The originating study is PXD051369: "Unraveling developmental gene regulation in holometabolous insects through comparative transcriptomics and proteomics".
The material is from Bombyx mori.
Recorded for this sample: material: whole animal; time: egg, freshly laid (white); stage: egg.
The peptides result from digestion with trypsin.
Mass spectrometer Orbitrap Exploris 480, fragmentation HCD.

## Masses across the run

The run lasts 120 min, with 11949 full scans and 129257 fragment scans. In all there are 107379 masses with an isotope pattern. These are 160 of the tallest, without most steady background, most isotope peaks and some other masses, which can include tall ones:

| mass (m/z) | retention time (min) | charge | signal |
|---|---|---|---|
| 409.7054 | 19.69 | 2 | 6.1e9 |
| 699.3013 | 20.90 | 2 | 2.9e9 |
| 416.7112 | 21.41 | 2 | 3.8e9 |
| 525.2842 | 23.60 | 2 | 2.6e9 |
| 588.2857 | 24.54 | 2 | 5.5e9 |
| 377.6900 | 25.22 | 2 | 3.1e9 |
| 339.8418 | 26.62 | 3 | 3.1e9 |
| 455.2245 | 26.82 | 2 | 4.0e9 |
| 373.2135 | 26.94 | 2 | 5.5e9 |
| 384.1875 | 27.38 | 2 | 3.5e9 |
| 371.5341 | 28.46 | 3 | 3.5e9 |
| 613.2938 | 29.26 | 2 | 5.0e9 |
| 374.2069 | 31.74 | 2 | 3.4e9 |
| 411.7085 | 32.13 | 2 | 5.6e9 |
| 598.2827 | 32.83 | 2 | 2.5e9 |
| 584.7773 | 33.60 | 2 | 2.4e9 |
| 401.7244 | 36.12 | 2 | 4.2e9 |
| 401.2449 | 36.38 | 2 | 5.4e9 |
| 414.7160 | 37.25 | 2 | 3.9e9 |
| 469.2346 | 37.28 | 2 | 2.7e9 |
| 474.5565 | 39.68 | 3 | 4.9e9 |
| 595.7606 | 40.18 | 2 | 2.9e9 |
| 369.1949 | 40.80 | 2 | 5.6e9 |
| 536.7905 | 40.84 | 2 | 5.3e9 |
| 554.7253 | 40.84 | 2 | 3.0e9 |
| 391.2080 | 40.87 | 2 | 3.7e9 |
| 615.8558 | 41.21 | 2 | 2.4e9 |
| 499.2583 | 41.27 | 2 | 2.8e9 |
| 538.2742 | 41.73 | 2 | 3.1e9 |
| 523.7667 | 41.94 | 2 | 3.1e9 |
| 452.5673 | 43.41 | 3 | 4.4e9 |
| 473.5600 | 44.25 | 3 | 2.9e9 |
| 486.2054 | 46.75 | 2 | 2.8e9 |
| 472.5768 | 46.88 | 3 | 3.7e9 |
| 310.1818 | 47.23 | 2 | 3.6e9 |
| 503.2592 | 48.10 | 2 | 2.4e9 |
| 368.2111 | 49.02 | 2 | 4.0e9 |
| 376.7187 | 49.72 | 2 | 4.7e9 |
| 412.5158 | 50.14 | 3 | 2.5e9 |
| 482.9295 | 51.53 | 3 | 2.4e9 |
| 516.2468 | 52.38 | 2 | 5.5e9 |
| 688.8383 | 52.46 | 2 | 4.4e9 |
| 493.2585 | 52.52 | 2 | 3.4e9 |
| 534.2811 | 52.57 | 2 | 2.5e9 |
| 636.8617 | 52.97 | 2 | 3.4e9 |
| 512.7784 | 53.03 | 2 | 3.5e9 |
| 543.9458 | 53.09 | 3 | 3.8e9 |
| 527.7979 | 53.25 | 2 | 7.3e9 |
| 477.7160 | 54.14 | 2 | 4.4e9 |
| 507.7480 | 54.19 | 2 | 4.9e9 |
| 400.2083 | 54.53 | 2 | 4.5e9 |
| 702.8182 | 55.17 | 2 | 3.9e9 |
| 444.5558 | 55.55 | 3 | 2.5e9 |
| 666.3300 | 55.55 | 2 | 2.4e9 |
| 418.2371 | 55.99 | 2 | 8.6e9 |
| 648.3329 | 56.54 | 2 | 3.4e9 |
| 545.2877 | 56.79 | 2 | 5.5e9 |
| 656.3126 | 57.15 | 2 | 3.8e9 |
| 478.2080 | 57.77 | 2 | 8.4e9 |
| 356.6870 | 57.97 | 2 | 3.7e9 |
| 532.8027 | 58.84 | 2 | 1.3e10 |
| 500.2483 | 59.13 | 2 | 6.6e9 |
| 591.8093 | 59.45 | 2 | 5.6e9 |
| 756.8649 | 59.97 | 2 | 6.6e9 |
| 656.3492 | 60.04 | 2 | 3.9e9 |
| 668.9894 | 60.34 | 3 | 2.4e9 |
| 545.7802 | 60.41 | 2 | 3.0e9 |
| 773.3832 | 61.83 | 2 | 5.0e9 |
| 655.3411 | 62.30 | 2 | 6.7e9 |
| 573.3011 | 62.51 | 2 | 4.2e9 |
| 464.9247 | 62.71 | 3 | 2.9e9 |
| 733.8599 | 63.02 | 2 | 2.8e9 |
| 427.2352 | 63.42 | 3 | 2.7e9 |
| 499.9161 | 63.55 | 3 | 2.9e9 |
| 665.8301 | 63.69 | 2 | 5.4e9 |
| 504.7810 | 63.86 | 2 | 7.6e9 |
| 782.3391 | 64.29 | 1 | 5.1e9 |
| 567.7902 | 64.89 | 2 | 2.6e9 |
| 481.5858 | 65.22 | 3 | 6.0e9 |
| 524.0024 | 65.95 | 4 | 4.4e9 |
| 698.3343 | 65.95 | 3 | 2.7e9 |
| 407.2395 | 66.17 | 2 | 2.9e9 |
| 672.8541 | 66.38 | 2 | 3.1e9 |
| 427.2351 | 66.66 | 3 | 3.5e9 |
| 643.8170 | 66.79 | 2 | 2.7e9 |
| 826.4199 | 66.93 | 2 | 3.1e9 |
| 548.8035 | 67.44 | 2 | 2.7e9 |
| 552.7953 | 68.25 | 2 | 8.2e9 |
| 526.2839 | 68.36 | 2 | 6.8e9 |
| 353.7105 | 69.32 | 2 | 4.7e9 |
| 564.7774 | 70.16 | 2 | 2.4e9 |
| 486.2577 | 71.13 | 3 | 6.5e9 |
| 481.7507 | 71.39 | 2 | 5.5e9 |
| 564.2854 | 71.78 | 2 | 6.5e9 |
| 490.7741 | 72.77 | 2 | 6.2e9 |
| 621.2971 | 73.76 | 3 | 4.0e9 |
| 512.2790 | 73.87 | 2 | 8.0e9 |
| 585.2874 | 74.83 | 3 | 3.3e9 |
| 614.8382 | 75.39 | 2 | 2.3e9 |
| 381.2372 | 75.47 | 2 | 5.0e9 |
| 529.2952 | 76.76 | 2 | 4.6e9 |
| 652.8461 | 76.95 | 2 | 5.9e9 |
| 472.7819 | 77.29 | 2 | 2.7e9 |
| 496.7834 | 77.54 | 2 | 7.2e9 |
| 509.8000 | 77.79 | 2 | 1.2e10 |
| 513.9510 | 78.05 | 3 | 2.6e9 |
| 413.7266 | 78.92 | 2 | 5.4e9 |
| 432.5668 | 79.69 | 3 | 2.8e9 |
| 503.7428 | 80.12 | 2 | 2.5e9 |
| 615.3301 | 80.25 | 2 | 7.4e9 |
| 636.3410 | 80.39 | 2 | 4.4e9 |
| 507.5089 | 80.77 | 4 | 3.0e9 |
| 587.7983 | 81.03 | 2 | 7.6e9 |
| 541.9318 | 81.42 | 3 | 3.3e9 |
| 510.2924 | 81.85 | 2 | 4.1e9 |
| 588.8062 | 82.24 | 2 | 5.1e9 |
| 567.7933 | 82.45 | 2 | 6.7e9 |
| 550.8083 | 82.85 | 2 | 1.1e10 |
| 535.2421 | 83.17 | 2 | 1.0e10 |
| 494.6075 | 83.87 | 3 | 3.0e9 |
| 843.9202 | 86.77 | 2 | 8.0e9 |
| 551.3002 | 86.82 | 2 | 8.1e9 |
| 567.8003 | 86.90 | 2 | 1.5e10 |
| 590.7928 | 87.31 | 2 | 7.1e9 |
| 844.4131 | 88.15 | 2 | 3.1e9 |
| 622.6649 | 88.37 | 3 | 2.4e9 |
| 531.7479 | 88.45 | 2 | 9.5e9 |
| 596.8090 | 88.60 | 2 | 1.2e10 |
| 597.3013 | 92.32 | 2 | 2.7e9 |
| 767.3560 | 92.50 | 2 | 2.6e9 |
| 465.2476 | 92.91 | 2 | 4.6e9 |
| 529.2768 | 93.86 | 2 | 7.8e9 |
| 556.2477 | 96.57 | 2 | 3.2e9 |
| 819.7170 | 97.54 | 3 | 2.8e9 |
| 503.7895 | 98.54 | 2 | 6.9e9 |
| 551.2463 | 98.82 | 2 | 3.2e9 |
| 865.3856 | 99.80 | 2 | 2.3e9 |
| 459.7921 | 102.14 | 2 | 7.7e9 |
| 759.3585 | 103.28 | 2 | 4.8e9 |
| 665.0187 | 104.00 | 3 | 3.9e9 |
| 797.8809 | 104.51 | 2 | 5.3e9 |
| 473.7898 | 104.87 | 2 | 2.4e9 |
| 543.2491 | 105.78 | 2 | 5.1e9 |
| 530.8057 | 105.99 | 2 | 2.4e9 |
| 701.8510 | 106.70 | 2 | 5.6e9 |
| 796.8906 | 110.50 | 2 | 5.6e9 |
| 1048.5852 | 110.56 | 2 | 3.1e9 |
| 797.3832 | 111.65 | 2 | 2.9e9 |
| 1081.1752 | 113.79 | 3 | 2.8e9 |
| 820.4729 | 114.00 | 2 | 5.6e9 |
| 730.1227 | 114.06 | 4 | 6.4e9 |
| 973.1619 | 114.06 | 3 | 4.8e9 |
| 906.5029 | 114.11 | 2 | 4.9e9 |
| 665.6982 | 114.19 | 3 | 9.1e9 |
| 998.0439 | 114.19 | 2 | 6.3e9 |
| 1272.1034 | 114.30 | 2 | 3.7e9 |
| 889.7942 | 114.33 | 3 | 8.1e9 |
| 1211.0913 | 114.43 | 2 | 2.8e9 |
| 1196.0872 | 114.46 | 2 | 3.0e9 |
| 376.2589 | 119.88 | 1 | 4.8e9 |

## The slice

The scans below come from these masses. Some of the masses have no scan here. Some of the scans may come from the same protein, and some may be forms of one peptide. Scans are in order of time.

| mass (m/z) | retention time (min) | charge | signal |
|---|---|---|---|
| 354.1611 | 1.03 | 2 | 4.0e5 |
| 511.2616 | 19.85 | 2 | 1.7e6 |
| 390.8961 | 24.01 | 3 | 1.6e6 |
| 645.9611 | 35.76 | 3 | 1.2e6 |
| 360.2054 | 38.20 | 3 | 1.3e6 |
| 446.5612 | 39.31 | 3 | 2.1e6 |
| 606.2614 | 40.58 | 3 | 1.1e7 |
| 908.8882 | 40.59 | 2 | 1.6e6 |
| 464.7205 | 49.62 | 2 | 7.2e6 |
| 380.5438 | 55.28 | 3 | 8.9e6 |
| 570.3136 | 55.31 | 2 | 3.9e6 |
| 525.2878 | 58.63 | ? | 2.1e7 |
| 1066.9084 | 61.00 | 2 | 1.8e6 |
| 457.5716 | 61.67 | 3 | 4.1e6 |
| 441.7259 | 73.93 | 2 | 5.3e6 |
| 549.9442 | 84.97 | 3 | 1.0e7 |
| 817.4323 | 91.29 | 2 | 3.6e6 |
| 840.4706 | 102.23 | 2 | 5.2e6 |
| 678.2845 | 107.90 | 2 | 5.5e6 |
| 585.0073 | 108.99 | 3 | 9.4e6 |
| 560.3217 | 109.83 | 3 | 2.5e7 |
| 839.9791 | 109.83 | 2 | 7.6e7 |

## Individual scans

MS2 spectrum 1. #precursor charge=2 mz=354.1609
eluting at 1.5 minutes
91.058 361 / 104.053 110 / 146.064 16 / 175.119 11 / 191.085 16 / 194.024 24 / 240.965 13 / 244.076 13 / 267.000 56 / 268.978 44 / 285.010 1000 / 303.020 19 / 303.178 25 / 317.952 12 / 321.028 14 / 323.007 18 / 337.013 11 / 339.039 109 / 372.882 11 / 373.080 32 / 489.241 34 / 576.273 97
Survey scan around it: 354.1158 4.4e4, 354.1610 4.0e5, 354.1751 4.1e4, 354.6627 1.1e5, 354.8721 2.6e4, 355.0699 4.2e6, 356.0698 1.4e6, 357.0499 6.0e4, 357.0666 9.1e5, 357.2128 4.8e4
Annotated peaks: -
Putative peptide: unknown

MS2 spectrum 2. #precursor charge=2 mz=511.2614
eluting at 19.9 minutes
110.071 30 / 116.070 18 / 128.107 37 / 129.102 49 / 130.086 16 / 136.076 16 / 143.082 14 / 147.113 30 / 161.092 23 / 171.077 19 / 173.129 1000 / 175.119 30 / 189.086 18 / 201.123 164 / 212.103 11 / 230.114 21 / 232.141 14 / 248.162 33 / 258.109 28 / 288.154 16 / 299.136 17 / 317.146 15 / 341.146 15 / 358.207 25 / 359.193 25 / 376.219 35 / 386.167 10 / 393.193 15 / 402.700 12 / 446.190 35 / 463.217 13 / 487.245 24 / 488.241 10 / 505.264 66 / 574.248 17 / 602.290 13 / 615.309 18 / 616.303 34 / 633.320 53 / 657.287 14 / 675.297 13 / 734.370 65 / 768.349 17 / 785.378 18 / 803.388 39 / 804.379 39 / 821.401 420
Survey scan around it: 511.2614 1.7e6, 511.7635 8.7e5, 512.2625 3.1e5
Annotated peaks: 173.129 (a(2)), 821.401 (y(7)), 201.123 (b(2)), 505.264 (y(4)), 734.370 (y(6)), 633.320 (y(5)), 129.102 (y(1)-H2O), 803.388 (y(7)-H2O), 804.379 (y(7)-NH3), 376.219 (y(3)), 446.190 (int STQE), 248.162 (y(2)), 147.113 (y(1)), 258.109 (int QE), 358.207 (y(3)-H2O), 359.193 (y(3)-NH3), 161.092 (int ST-CO), 230.114 (int TQ), 171.077 (int ST-H2O), 189.086 (int ST), 615.309 (y(5)-H2O), 299.136 (int STQ-H2O), 288.154 (b(3)), 130.086 (y(1)-NH3), 317.146 (int STQ), 212.103 (int TQ-H2O), 386.167 (int QEQ), 488.241 (y(4)-NH3)
Putative peptide: SISTQEQTK
Assignment confidence: 0.99
From: Uncharacterized protein (A0A8R2GDA7)

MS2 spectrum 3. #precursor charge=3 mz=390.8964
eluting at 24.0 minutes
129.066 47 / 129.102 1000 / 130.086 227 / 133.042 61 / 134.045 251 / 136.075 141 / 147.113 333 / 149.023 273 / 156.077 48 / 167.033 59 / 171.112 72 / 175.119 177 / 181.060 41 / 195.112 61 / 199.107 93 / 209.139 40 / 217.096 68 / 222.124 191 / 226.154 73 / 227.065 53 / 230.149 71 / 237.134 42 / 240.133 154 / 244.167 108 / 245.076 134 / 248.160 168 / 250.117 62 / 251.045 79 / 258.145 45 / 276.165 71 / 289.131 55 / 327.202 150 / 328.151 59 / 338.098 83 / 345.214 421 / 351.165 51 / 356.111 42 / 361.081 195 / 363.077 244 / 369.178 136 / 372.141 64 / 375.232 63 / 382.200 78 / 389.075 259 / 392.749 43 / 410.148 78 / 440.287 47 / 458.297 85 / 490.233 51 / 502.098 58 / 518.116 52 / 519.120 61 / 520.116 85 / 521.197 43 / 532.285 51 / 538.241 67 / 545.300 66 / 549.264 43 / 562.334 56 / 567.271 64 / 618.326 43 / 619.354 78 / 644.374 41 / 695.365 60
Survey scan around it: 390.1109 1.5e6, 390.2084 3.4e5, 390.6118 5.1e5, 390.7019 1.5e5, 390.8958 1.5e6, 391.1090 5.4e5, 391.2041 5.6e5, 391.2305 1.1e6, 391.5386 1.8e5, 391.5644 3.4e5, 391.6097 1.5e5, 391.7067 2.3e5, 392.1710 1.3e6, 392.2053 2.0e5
Annotated peaks: 129.102 (y(1)-H2O), 345.214 (y(3)), 147.113 (y(1)), 130.086 (y(1)-NH3), 248.160 (y(2)), 240.133 (b(2)-H2O), 327.202 (y(3)-H2O), 369.178 (b(3)-H2O), 458.297 (y(4)), 230.149 (a(2)), 328.151 (int EPT), 440.287 (y(4)-H2O), 258.145 (b(2)), 392.749 (y(7)++)
Putative peptide: EKEPTKIPTK
Assignment confidence: 0.99
From: Uncharacterized protein (A0A8R2GDA7)

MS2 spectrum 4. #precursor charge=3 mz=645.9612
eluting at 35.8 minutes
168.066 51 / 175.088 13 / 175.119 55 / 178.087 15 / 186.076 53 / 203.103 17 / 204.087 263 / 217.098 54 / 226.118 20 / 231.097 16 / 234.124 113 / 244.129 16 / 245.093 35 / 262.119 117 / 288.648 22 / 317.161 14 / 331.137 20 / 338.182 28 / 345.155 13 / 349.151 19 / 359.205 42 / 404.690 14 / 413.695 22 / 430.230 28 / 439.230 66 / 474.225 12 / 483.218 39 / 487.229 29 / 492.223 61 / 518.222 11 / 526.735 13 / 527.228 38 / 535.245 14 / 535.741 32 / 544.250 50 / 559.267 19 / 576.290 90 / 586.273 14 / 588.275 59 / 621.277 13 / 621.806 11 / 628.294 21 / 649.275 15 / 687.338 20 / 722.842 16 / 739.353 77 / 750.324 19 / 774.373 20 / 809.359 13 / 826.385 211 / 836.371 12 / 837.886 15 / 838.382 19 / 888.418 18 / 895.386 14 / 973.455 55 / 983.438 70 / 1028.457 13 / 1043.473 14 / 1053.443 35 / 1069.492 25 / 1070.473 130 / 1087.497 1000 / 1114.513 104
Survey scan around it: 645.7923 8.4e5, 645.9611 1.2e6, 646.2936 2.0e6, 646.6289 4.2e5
Annotated peaks: 262.119 (b(2)), 234.124 (a(2)), 1114.513 (y(10)), 588.275 (y(5)), 175.119 (y(1)), 359.205 (y(3)), 245.093 (b(2)-NH3), 687.338 (y(6)), 774.373 (y(7)), 838.382 (y(15)++ iso1), 888.418 (y(8)), 722.842 (y(13)++), 837.886 (y(15)++), 345.155 (b(3)-H2O), 474.225 (y(4)), 621.806 (y(11)++)
Putative peptide: FNTESDKPENSVNDSPR
Assignment confidence: 0.99
From: Uncharacterized protein (A0A8R2GDA7)

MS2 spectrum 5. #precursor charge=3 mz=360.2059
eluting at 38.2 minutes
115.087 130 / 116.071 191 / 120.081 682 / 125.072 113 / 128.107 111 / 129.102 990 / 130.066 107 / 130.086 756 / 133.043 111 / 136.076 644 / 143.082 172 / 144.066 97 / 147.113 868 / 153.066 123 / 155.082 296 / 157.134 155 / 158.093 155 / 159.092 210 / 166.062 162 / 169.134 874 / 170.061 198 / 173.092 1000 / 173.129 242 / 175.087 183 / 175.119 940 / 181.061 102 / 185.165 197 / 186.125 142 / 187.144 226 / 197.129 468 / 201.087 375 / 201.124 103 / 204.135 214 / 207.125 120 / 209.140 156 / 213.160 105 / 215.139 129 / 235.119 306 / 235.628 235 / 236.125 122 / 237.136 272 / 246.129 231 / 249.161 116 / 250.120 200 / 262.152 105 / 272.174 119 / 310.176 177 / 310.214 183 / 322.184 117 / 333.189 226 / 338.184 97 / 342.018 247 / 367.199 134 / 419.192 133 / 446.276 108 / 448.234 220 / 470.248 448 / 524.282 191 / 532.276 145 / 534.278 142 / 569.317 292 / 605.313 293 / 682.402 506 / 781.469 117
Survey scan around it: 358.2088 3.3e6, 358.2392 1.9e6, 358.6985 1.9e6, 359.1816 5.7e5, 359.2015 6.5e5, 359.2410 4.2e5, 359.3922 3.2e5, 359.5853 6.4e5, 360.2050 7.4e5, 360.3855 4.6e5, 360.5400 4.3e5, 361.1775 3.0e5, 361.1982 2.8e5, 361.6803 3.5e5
Annotated peaks: 173.092 (a(2)), 175.119 (y(1)), 682.402 (y(6)), 470.248 (y(4)), 201.087 (b(2)), 569.317 (y(5)), 235.628 (y(4)++), 333.189 (y(3)), 310.214 (int PVL), 158.093 (y(1)-NH3), 781.469 (y(7))
Putative peptide: AEPVLVHGTR
Assignment confidence: 0.99
From: Myotubularin phosphatase domain-containing protein (101739438, A0A8R1WHU0)

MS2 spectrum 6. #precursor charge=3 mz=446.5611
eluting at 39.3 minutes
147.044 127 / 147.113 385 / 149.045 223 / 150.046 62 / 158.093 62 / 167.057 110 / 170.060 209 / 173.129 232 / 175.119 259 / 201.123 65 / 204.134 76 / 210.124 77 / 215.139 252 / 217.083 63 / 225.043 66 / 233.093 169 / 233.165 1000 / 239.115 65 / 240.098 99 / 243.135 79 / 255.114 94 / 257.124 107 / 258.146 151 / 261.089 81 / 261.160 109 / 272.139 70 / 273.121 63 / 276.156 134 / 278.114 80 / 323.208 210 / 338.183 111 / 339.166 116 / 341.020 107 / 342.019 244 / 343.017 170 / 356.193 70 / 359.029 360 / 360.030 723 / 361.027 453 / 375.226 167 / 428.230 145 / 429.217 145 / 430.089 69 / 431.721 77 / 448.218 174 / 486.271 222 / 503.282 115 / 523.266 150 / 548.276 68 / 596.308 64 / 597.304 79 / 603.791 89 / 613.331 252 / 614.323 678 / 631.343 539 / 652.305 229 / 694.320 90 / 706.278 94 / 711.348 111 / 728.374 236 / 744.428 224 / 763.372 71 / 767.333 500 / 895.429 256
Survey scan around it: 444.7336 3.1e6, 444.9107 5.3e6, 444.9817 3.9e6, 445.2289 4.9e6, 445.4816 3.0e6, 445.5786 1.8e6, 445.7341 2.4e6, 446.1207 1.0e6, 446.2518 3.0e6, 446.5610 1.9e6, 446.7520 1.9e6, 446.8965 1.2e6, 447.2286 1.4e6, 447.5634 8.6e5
Annotated peaks: 767.333 (y(6)), 175.119 (y(1)), 895.429 (y(7)), 215.139 (a(2)), 652.305 (y(5)), 448.218 (y(7)++), 523.266 (y(4)), 338.183 (y(2)), 603.791 (y(10)-H2O++), 243.135 (b(2)), 548.276 (y(9)++), 158.093 (y(1)-NH3)
Putative peptide: LESLKDEGQYR
Assignment confidence: 0.99
From: Pleckstrin homology domain-containing family F member 2 (A0A8R1WHX6)

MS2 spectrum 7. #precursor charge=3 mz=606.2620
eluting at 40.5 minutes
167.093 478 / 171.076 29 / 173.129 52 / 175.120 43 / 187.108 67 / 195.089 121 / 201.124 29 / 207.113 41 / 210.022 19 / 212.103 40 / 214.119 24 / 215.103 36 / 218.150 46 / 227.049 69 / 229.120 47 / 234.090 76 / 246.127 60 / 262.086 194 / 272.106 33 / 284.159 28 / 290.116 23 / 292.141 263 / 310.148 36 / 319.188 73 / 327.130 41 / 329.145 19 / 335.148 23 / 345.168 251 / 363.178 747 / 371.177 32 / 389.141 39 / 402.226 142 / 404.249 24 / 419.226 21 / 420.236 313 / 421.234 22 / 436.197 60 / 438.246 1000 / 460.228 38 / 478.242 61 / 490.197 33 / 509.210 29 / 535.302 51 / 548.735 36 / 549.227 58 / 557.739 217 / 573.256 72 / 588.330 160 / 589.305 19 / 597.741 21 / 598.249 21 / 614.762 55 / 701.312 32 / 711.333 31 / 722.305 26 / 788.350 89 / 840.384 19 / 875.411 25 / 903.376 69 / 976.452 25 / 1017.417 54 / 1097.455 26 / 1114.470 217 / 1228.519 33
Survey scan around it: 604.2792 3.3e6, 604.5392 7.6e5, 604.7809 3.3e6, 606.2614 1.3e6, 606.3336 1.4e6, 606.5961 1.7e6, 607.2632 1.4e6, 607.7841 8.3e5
Annotated peaks: 557.739 (y(9)++), 1114.470 (y(9)), 262.086 (b(2)), 788.350 (y(6)), 234.090 (a(2)), 573.256 (y(4)), 903.376 (y(7)), 436.197 (y(3)), 549.227 (y(9)-NH3++), 614.762 (y(10)++), 1017.417 (y(8)), 175.120 (y(1)), 327.130 (int PND), 548.735 (y(9)-H2O++), 490.197 (b(4)), 1228.519 (y(10)), 701.312 (y(5)), 509.210 (y(8)++), 1097.455 (y(9)-NH3), 335.148 (y(2)), 329.145 (int DVN)
Putative peptide: TC(cam)LDVNPNDSQHTC(cam)R
Assignment confidence: 0.99
From: Protein sleepless (A0A8R1WQX7)

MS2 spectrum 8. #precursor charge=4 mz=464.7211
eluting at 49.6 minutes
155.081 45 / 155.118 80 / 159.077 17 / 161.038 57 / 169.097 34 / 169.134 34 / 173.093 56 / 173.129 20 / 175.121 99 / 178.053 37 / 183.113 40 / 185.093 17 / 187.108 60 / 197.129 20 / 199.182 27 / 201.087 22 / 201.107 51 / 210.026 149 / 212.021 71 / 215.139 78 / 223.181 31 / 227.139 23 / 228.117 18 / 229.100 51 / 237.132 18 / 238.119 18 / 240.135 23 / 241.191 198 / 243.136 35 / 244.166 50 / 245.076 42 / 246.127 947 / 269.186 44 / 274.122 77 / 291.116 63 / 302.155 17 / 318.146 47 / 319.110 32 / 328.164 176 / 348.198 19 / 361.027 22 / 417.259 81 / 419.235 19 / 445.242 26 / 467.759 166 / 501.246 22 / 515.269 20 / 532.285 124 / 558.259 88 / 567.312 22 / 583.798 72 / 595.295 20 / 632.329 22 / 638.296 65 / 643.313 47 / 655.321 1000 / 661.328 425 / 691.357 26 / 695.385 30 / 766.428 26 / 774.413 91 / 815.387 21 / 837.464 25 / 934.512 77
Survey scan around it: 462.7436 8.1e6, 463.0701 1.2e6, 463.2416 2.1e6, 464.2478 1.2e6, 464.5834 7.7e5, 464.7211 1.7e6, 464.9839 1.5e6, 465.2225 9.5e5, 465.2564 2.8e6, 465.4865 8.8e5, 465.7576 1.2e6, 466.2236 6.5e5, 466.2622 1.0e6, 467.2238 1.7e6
Annotated peaks: -
Putative peptide: no reliable match

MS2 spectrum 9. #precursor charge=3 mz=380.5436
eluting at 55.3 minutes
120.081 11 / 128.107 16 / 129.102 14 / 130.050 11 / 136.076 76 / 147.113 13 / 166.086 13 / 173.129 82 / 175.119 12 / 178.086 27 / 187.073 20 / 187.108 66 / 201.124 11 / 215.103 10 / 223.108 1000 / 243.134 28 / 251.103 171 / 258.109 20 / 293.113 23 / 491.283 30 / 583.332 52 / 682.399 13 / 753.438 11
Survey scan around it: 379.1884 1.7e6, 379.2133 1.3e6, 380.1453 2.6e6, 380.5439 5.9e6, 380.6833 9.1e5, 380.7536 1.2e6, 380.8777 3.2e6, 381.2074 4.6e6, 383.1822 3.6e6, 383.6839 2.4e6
Annotated peaks: 173.129 (a(2)), 583.332 (y(5)), 682.399 (y(6)), 175.119 (y(1)), 201.124 (b(2)), 753.438 (y(7))
Putative peptide: TVADAVSAHLR
Assignment confidence: 0.90
From: Cullin family profile domain-containing protein (A0A8R2LU80)

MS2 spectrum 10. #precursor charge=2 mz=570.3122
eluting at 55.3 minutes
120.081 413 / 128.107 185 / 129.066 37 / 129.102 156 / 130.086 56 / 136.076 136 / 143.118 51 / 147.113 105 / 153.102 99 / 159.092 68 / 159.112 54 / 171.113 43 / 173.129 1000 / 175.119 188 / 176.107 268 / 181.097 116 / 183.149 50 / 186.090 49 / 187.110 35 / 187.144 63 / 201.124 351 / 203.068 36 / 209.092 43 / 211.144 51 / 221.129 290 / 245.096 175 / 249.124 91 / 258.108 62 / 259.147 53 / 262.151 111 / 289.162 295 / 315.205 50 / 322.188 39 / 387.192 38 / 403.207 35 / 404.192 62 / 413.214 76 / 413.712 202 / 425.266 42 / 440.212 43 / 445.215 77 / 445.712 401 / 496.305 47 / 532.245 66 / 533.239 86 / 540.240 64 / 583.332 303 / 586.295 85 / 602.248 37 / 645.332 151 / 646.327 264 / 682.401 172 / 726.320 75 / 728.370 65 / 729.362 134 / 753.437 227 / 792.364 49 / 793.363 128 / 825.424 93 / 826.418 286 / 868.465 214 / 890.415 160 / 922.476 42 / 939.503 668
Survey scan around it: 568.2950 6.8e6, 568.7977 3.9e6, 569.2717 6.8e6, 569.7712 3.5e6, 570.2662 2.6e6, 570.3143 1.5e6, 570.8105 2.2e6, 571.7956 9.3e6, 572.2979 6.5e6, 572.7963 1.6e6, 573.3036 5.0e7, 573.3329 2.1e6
The same neutral mass as scan 9, in a different charge state and at about the same time. Recurring here: that scan's b(2), y(1), y(5), y(6) and y(7).
Annotated peaks: 173.129 (a(2)), 939.503 (y(9)), 201.124 (b(2)), 583.332 (y(5)), 753.437 (y(7)), 868.465 (y(8)), 175.119 (y(1)), 682.401 (y(6)), 258.108 (int ADA), 496.305 (y(4)), 440.212 (b(5)-H2O), 922.476 (y(9)-NH3), 425.266 (y(3)), 322.188 (int AHL), 387.192 (b(4))
Putative peptide: TVADAVSAHLR
Assignment confidence: 0.99
From: Cullin family profile domain-containing protein (A0A8R2LU80)

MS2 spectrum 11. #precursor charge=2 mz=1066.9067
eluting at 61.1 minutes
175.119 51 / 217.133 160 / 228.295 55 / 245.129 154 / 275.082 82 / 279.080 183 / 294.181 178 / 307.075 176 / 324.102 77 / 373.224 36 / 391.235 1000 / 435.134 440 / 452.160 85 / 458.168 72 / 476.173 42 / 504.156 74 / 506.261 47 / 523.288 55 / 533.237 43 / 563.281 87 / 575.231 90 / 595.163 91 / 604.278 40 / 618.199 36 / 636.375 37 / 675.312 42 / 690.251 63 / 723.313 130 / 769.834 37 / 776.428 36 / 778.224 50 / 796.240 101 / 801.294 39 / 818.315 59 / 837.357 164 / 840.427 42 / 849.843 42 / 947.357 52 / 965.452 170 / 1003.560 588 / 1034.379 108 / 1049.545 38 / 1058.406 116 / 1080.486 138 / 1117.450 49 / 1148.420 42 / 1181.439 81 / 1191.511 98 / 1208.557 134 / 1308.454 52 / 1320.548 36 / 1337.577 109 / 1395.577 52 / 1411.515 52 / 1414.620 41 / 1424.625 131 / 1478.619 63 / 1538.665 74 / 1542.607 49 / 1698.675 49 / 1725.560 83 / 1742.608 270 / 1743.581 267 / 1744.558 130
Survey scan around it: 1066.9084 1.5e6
Annotated peaks: 391.235 (y(3)), 435.134 (b(3)), 1742.608 (b(14)), 279.080 (a(2)), 294.181 (y(2)), 307.075 (b(2)), 965.452 (y(8)), 837.357 (y(7)), 217.133 (int PF-CO), 245.129 (int PF), 1080.486 (y(9)), 1424.625 (y(12)), 723.313 (y(6)), 1058.406 (p-NH3++), 1337.577 (y(11)), 796.240 (b(6)), 1191.511 (y(10)-NH3), 595.163 (b(4)), 563.281 (y(5)), 452.160 (int YQC(cam)), 1725.560 (b(14)-NH3), 275.082 (int C(cam)N), 1538.665 (y(13)), 778.224 (b(6)-H2O), 1698.675 (y(14)), 506.261 (y(4)), 849.843 (y(14)++), 769.834 (y(13)++), 373.224 (y(3)-H2O), 1320.548 (y(11)-NH3)
Putative peptide: C(pyrocam)YQC(cam)NSEQDKNC(cam)GDPFK
Assignment confidence: 0.75
From: Protein sleepless (A0A8R1WQX7), if the peptide is right

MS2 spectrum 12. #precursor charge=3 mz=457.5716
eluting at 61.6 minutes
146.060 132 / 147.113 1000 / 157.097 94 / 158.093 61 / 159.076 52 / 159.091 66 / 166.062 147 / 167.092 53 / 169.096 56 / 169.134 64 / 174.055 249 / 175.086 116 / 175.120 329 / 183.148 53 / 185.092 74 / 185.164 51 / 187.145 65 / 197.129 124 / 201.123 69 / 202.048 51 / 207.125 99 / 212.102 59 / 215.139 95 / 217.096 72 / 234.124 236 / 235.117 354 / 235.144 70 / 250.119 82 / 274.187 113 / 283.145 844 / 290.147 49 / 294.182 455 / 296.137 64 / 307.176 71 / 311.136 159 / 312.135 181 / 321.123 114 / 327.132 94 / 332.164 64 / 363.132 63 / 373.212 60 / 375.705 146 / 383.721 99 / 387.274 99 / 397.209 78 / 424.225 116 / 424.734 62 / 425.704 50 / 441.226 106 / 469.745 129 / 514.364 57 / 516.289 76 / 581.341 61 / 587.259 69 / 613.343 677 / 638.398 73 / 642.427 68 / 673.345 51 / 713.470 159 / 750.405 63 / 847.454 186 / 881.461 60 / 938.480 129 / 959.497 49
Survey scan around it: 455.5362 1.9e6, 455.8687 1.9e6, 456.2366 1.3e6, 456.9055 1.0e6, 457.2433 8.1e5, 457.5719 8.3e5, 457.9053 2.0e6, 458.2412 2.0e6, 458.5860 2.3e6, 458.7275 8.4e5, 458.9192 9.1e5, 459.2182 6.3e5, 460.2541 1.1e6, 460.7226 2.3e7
Annotated peaks: 613.343 (y(5)), 175.120 (y(1)), 234.124 (a(2)), 847.454 (y(7)), 375.705 (y(6)++), 424.225 (y(7)++), 516.289 (y(4)), 307.176 (y(5)++), 750.405 (y(6)), 158.093 (y(1)-NH3), 673.345 (int PHPNVQ)
Putative peptide: NFYVPHPNVQR
Assignment confidence: 0.98
From: RNA helicase (A0A8R2HLW7)

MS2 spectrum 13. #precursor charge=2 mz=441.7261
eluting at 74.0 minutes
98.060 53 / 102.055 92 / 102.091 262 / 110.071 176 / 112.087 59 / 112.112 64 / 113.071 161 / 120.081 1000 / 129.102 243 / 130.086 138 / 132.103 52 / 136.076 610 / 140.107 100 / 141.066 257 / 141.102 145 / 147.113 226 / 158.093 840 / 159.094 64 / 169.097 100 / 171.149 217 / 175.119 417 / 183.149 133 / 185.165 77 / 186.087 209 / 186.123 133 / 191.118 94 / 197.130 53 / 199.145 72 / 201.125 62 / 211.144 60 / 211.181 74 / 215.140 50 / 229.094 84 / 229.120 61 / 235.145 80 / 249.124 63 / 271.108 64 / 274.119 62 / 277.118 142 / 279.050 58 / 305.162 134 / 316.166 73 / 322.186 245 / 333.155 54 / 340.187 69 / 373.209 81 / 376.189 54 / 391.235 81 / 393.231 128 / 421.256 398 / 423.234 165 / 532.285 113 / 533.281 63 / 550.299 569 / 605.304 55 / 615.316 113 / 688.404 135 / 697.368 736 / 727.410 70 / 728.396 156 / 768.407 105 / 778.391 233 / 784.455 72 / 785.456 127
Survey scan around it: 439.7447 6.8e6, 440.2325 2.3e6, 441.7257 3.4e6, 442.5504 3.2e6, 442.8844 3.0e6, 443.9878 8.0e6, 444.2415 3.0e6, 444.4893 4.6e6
Annotated peaks: 120.081 (immonium F), 158.093 (a(2)), 697.368 (y(5)), 550.299 (y(4)), 175.119 (y(1)), 421.256 (y(3)), 322.186 (y(2)), 186.087 (b(2)), 277.118 (int FE), 305.162 (a(3)), 532.285 (y(4)-H2O), 768.407 (y(6)), 102.055 (immonium E), 159.094 (a(2) iso1), 249.124 (int FE-CO), 201.125 (int EV-CO), 229.120 (int EV), 112.087 (immonium R-NH3), 333.155 (b(3)), 376.189 (y(6)-NH3++)
Putative peptide: NAFEVFR
Assignment confidence: 0.99
From: Cullin family profile domain-containing protein (A0A8R2LU80)

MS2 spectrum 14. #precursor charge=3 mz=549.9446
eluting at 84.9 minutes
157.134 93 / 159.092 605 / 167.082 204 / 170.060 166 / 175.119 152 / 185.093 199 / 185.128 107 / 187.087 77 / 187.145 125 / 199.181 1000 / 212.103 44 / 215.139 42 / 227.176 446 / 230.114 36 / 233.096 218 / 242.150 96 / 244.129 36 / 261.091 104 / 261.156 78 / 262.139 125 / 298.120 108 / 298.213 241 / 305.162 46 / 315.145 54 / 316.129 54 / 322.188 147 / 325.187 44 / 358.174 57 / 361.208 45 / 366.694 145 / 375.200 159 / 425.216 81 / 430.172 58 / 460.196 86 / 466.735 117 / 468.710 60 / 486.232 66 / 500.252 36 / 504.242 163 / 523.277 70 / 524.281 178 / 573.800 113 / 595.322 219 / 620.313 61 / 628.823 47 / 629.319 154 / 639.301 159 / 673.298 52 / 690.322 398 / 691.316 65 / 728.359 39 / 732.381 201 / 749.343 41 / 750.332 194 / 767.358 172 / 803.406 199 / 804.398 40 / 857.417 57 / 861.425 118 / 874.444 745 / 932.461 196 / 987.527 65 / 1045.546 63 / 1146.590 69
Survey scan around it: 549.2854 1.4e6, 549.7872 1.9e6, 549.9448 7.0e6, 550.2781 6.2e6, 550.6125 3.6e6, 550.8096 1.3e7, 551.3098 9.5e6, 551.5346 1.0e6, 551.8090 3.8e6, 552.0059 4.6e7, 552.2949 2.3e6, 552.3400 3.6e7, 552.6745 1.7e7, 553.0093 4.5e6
Annotated peaks: 595.322 (y(5)), 233.096 (a(2)), 732.381 (y(6)), 932.461 (y(8)), 524.281 (y(4)), 629.319 (y(11)-NH3++), 175.119 (y(1)), 366.694 (y(6)++), 861.425 (y(7)), 466.735 (y(8)++), 573.800 (y(10)++), 261.091 (b(2)), 425.216 (y(3)), 523.277 (y(9)++), 1146.590 (y(10)), 1045.546 (y(9)), 628.823 (y(11)-H2O++), 728.359 (b(13)-H2O++)
Putative peptide: EMLQTLAEHAVSYR
Assignment confidence: 0.99
From: Uncharacterized protein (A0A8R2GDA7)

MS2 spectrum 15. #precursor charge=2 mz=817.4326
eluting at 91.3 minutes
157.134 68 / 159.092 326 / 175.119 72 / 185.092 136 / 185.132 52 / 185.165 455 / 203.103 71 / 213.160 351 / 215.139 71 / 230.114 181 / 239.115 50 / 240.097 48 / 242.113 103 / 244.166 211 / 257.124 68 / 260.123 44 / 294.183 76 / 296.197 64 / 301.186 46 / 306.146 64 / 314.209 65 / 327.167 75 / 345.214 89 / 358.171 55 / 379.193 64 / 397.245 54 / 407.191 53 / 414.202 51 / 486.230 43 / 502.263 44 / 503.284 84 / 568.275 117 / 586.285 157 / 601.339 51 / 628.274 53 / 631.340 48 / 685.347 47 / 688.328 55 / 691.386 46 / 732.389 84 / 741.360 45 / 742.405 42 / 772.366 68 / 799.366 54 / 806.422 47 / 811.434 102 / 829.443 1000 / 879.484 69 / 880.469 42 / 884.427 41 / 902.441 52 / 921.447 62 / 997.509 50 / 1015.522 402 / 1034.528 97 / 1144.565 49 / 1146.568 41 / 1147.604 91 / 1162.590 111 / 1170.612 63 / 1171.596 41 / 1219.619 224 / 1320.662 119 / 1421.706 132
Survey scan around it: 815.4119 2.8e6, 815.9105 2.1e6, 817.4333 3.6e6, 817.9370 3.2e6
Annotated peaks: 829.443 (y(8)), 185.165 (a(2)), 1015.522 (y(9)), 213.160 (b(2)), 159.092 (immonium W), 1219.619 (y(11)), 244.166 (y(2)), 230.114 (int TQ), 586.285 (int PTQSAT), 185.092 (int TT-H2O), 1421.706 (y(13)), 1320.662 (y(12)), 1162.590 (y(10)), 242.113 (int TTG-H2O), 811.434 (y(8)-H2O), 345.214 (y(3)), 732.389 (y(7)), 503.284 (y(5)), 327.167 (int PTQ), 203.103 (int TT), 215.139 (int LT), 314.209 (b(3)), 306.146 (int TGF), 296.197 (b(3)-H2O), 397.245 (b(4)-H2O), 407.191 (int TTGF), 414.202 (int PTQS), 601.339 (b(6)-H2O), 997.509 (y(9)-H2O), 631.340 (y(6)), 260.123 (int TTG)
Putative peptide: VLTTGFWPTQSATPK
Assignment confidence: 0.99
From: Cullin family profile domain-containing protein (A0A8R2LU80)

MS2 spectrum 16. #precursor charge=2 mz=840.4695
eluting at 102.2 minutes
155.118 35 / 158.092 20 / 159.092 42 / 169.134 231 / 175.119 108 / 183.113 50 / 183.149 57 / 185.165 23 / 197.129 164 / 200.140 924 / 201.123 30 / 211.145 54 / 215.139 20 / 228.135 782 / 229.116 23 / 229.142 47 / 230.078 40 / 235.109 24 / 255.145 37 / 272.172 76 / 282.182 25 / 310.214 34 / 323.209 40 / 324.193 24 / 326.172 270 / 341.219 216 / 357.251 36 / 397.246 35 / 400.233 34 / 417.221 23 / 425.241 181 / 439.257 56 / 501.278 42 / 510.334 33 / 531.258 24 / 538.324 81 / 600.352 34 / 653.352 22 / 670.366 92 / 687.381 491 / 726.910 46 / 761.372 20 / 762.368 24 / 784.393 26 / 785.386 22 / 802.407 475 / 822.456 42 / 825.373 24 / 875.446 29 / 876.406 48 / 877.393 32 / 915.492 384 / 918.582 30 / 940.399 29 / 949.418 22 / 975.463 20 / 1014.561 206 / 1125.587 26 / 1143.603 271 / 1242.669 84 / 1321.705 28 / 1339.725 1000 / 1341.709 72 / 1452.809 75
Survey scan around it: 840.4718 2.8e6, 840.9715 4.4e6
Annotated peaks: 1339.725 (y(13)), 200.140 (a(2)), 228.135 (b(2)), 687.381 (y(7)), 802.407 (y(8)), 915.492 (y(9)), 1143.603 (y(11)), 326.172 (int PVE), 169.134 (int PV-CO), 341.219 (b(3)), 1014.561 (y(10)), 425.241 (int PVEV), 197.129 (int PV), 175.119 (y(1)), 670.366 (y(13)++), 1242.669 (y(12)), 538.324 (int PVEVL), 272.172 (y(2)), 1452.809 (y(14)), 183.149 (int LP-CO), 439.257 (int LPVE), 211.145 (int LP), 183.113 (int VT-H2O), 726.910 (y(14)++), 501.278 (y(5)), 323.209 (b(3)-H2O), 255.145 (y(2)-NH3), 310.214 (int LPV), 600.352 (y(6)), 400.233 (y(4)), 201.123 (int VT), 1321.705 (y(13)-H2O), 1125.587 (y(11)-H2O), 784.393 (y(8)-H2O), 324.193 (b(3)-NH3), 785.386 (y(8)-NH3), 653.352 (int PVEVLN(deam)), 158.092 (y(1)-NH3)
Putative peptide: NILPVEVLN(deam)SVTGAPR
Assignment confidence: 0.99
From: Protein sleepless (A0A8R1WQX7)

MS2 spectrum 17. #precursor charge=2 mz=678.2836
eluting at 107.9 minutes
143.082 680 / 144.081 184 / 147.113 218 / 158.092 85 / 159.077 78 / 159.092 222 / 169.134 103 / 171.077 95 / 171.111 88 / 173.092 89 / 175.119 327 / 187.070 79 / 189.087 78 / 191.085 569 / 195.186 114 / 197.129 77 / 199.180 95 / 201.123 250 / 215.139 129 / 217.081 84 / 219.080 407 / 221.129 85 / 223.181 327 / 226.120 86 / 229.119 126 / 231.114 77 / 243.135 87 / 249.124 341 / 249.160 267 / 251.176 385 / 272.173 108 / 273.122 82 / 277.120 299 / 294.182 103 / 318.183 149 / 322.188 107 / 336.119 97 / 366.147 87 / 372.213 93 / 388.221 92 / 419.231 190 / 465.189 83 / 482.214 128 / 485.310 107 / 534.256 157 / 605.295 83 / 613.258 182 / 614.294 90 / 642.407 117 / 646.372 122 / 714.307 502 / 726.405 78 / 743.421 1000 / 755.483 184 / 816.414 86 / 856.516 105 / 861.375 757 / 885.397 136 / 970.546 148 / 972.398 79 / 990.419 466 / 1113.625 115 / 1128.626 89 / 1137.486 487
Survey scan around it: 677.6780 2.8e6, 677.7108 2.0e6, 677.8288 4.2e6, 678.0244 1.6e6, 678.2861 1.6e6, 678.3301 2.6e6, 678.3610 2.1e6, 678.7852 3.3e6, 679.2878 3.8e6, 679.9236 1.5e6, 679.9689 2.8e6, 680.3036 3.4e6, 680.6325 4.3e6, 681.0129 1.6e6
Annotated peaks: 861.375 (y(6)), 191.085 (a(2)), 714.307 (y(5)), 1137.486 (y(8)), 990.419 (y(7)), 219.080 (b(2)), 175.119 (y(1)), 613.258 (y(4)), 482.214 (y(3)), 322.188 (y(2)), 366.147 (b(3)), 158.092 (y(1)-NH3), 465.189 (y(3)-NH3), 972.398 (y(7)-H2O)
Putative peptide: SMFEFTMC(cam)FR
Assignment confidence: 0.99
From: Uncharacterized protein (A0A8R2GDA7)

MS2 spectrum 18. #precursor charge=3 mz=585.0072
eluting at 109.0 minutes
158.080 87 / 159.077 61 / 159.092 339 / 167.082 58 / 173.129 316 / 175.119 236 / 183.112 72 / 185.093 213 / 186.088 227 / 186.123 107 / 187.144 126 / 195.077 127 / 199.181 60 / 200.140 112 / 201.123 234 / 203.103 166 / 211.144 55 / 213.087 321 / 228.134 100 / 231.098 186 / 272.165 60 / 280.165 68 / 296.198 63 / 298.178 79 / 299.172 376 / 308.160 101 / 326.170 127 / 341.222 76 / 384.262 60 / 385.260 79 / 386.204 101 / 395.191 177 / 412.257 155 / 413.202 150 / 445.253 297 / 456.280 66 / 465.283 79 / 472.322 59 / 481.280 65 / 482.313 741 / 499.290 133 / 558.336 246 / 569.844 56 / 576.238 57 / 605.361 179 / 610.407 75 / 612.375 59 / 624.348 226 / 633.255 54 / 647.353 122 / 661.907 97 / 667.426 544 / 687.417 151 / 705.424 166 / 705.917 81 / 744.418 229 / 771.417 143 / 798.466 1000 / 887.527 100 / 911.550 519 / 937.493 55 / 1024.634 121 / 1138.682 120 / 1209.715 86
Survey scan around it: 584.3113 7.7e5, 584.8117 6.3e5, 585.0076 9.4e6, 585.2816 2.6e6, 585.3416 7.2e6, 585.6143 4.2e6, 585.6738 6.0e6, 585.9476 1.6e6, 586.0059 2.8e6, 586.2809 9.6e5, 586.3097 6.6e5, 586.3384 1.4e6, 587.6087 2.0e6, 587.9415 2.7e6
Annotated peaks: 798.466 (y(7)), 482.313 (y(4)), 667.426 (y(6)), 911.550 (y(8)), 299.172 (int LAN), 213.087 (b(2)-H2O), 173.129 (int IS-CO), 175.119 (y(1)), 201.123 (int IS), 186.088 (int AN), 231.098 (b(2)), 605.361 (y(11)++), 203.103 (a(2)), 705.424 (y(13)++), 412.257 (int LANL), 413.202 (b(4)-H2O), 326.170 (b(3)-H2O), 1024.634 (y(9)), 1138.682 (y(10)), 200.140 (int NL-CO), 186.123 (int GK), 386.204 (int SLAN), 228.134 (int NL), 661.907 (y(12)++), 1209.715 (y(11)), 385.260 (y(3)), 465.283 (y(4)-NH3), 341.222 (int NLI), 610.407 (y(5)), 183.112 (int IS-H2O), 456.280 (y(8)++), 569.844 (y(10)++), 211.144 (int PL)
Putative peptide: ETISLANLIMGKPPLR
Assignment confidence: 0.99
From: Uncharacterized protein (A0A8R2GDA7)

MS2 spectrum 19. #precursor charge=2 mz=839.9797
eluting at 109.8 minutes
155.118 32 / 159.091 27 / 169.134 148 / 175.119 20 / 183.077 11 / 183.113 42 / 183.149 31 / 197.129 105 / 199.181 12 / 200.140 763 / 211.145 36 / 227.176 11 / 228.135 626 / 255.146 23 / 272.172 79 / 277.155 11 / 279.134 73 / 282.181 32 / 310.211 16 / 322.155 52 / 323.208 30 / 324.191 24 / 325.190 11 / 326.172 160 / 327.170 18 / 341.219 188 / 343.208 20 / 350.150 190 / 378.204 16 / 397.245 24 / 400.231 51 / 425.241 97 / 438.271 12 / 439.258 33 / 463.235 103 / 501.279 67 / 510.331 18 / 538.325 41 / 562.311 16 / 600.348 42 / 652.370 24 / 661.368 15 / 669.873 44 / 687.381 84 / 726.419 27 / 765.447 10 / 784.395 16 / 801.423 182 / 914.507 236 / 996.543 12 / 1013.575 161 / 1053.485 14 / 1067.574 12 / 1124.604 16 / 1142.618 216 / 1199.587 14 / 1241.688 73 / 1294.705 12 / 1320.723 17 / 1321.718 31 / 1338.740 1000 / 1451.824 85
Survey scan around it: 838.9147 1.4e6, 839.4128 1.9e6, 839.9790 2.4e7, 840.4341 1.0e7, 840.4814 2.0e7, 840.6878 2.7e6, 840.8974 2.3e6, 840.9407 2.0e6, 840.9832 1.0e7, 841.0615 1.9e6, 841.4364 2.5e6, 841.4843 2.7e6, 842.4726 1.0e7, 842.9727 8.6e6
Relative to scan 16, this peptide measures about 0.98 Da lighter. Shared peaks include scan 16's b(2), b(3), y(1), y(2), y(4), y(5), y(6) and y(7). Shifted by that mass: scan 16's y(8) to 801.423, y(9) to 914.507, y(10) to 1013.575, y(11) to 1142.618, y(12) to 1241.688.
Annotated peaks: 1338.740 (y(13)), 200.140 (a(2)), 228.135 (b(2)), 914.507 (y(9)), 1142.618 (y(11)), 341.219 (b(3)), 801.423 (y(8)), 1013.575 (y(10)), 326.172 (int PVE), 169.134 (int PV-CO), 197.129 (int PV), 425.241 (int PVEV), 1451.824 (y(14)), 687.381 (y(7)), 272.172 (y(2)), 1241.688 (y(12)), 501.279 (y(5)), 400.231 (y(4)), 669.873 (y(13)++), 600.348 (y(6)), 538.325 (int PVEVL), 211.145 (int LP), 439.258 (int LPVE), 1321.718 (y(13)-NH3), 183.149 (int LP-CO), 323.208 (b(3)-H2O), 726.419 (y(14)++), 324.191 (b(3)-NH3), 652.370 (int PVEVLN), 255.146 (y(2)-NH3), 343.208 (y(3)), 175.119 (y(1)), 1320.723 (y(13)-H2O), 310.211 (int LPV), 1124.604 (y(11)-H2O), 784.395 (y(8)-NH3), 199.181 (int IL-CO), 996.543 (y(10)-NH3), 438.271 (b(4)), 227.176 (int IL), 765.447 (b(7))
Putative peptide: NILPVEVLNSVTGAPR
Assignment confidence: 0.99
From: Protein sleepless (A0A8R1WQX7)

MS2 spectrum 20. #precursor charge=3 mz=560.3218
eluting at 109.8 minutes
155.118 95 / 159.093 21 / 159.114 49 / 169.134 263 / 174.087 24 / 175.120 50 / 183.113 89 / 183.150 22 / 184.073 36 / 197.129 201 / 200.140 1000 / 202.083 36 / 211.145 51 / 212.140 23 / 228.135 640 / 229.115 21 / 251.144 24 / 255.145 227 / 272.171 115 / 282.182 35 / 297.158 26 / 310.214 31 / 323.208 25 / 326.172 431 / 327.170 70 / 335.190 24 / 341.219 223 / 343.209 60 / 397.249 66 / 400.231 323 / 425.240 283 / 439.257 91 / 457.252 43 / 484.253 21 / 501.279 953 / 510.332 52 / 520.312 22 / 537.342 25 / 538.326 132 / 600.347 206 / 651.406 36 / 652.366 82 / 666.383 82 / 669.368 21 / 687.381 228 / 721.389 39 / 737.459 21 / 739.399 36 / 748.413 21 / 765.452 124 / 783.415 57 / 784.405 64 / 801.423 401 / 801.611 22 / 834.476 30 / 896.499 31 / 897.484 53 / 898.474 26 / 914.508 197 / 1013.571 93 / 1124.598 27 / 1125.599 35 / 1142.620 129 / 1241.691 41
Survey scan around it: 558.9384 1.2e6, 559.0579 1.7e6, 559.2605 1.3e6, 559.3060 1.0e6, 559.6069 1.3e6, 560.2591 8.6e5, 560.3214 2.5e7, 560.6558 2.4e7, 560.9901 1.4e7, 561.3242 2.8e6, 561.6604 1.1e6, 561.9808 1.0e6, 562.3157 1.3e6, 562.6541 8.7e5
The same neutral mass as scan 19, at another charge and at about the same time. Recurring here: that scan's y(5), y(6), y(7), y(8), y(9), y(10), y(11) and y(12).
Annotated peaks: 200.140 (a(2)), 501.279 (y(5)), 228.135 (b(2)), 326.172 (int PVE), 801.423 (y(8)), 400.231 (y(4)), 425.240 (int PVEV), 169.134 (int PV-CO), 687.381 (y(7)), 255.145 (y(2)-NH3), 341.219 (b(3)), 600.347 (y(6)), 197.129 (int PV), 914.508 (y(9)), 538.326 (int PVEVL), 1142.620 (y(11)), 765.452 (b(7)), 272.171 (y(2)), 1013.571 (y(10)), 439.257 (int LPVE), 666.383 (b(6)), 652.366 (int PVEVLN), 327.170 (int TGAP), 343.209 (y(3)), 783.415 (y(8)-H2O), 897.484 (y(9)-NH3), 211.145 (int LP), 175.120 (y(1)), 1241.691 (y(12)), 184.073 (int NS-H2O), 202.083 (int NS), 1125.599 (y(11)-NH3), 896.499 (y(9)-H2O), 310.214 (int LPV), 1124.598 (y(11)-H2O), 323.208 (b(3)-H2O), 537.342 (b(5)), 251.144 (y(5)++), 174.087 (int NS-CO), 335.190 (y(7)-H2O++), 183.150 (int LP-CO), 520.312 (b(5)-NH3), 669.368 (y(7)-H2O), 484.253 (y(5)-NH3), 737.459 (a(7))
Putative peptide: NILPVEVLNSVTGAPR
Assignment confidence: 0.99
From: Protein sleepless (A0A8R1WQX7)

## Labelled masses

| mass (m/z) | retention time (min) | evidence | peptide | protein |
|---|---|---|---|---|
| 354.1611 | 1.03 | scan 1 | unknown | - |
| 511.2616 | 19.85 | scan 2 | SISTQEQTK | Uncharacterized protein (A0A8R2GDA7) |
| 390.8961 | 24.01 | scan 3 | EKEPTKIPTK | Uncharacterized protein (A0A8R2GDA7) |
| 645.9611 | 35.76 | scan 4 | FNTESDKPENSVNDSPR | Uncharacterized protein (A0A8R2GDA7) |
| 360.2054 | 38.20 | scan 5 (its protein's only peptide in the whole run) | AEPVLVHGTR | Myotubularin phosphatase domain-containing protein (A0A8R1WHU0) (rests on one peptide) |
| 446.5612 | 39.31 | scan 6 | LESLKDEGQYR | Pleckstrin homology domain-containing family F member 2 (A0A8R1WHX6) |
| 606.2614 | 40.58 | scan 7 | TC(cam)LDVNPNDSQHTC(cam)R | Protein sleepless (A0A8R1WQX7) |
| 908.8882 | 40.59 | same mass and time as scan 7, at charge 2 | TC(cam)LDVNPNDSQHTC(cam)R | Protein sleepless (A0A8R1WQX7) |
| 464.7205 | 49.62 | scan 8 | unknown | - |
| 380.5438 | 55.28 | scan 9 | TVADAVSAHLR | Cullin family profile domain-containing protein (A0A8R2LU80) |
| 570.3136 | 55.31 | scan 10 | TVADAVSAHLR | Cullin family profile domain-containing protein (A0A8R2LU80) |
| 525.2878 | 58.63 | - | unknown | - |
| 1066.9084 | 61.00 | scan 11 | C(pyrocam)YQC(cam)NSEQDKNC(cam)GDPFK (uncertain) | Protein sleepless (A0A8R1WQX7), if the peptide is right |
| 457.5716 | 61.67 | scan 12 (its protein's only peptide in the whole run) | NFYVPHPNVQR | RNA helicase (A0A8R2HLW7) (rests on one peptide) |
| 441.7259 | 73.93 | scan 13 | NAFEVFR | Cullin family profile domain-containing protein (A0A8R2LU80) |
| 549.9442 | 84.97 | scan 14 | EMLQTLAEHAVSYR | Uncharacterized protein (A0A8R2GDA7) |
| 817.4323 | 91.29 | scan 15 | VLTTGFWPTQSATPK | Cullin family profile domain-containing protein (A0A8R2LU80) |
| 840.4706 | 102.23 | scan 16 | NILPVEVLN(deam)SVTGAPR | Protein sleepless (A0A8R1WQX7) |
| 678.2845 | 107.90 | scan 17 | SMFEFTMC(cam)FR | Uncharacterized protein (A0A8R2GDA7) |
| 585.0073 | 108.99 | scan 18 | ETISLANLIMGKPPLR | Uncharacterized protein (A0A8R2GDA7) |
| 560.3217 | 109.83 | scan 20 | NILPVEVLNSVTGAPR | Protein sleepless (A0A8R1WQX7) |
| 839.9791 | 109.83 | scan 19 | NILPVEVLNSVTGAPR | Protein sleepless (A0A8R1WQX7) |

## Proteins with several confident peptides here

- Scans 2, 3, 4, 14, 17 and 18: 6 peptides of Uncharacterized protein (A0A8R2GDA7). These scans cover residues 6-19, 78-93, 139-148, 360-376, 393-402 and 427-435 of its 542 residues.
- Scans 7, 16, 19 and 20: 2 peptides of Protein sleepless (A0A8R1WQX7). These scans cover residues 111-126 and 141-155 of its 208 residues. Scan 11 may belong here too.
- Scans 9, 10, 13 and 15: 3 peptides of Cullin family profile domain-containing protein (A0A8R2LU80). These scans cover residues 312-322, 507-521 and 530-536 of its 756 residues.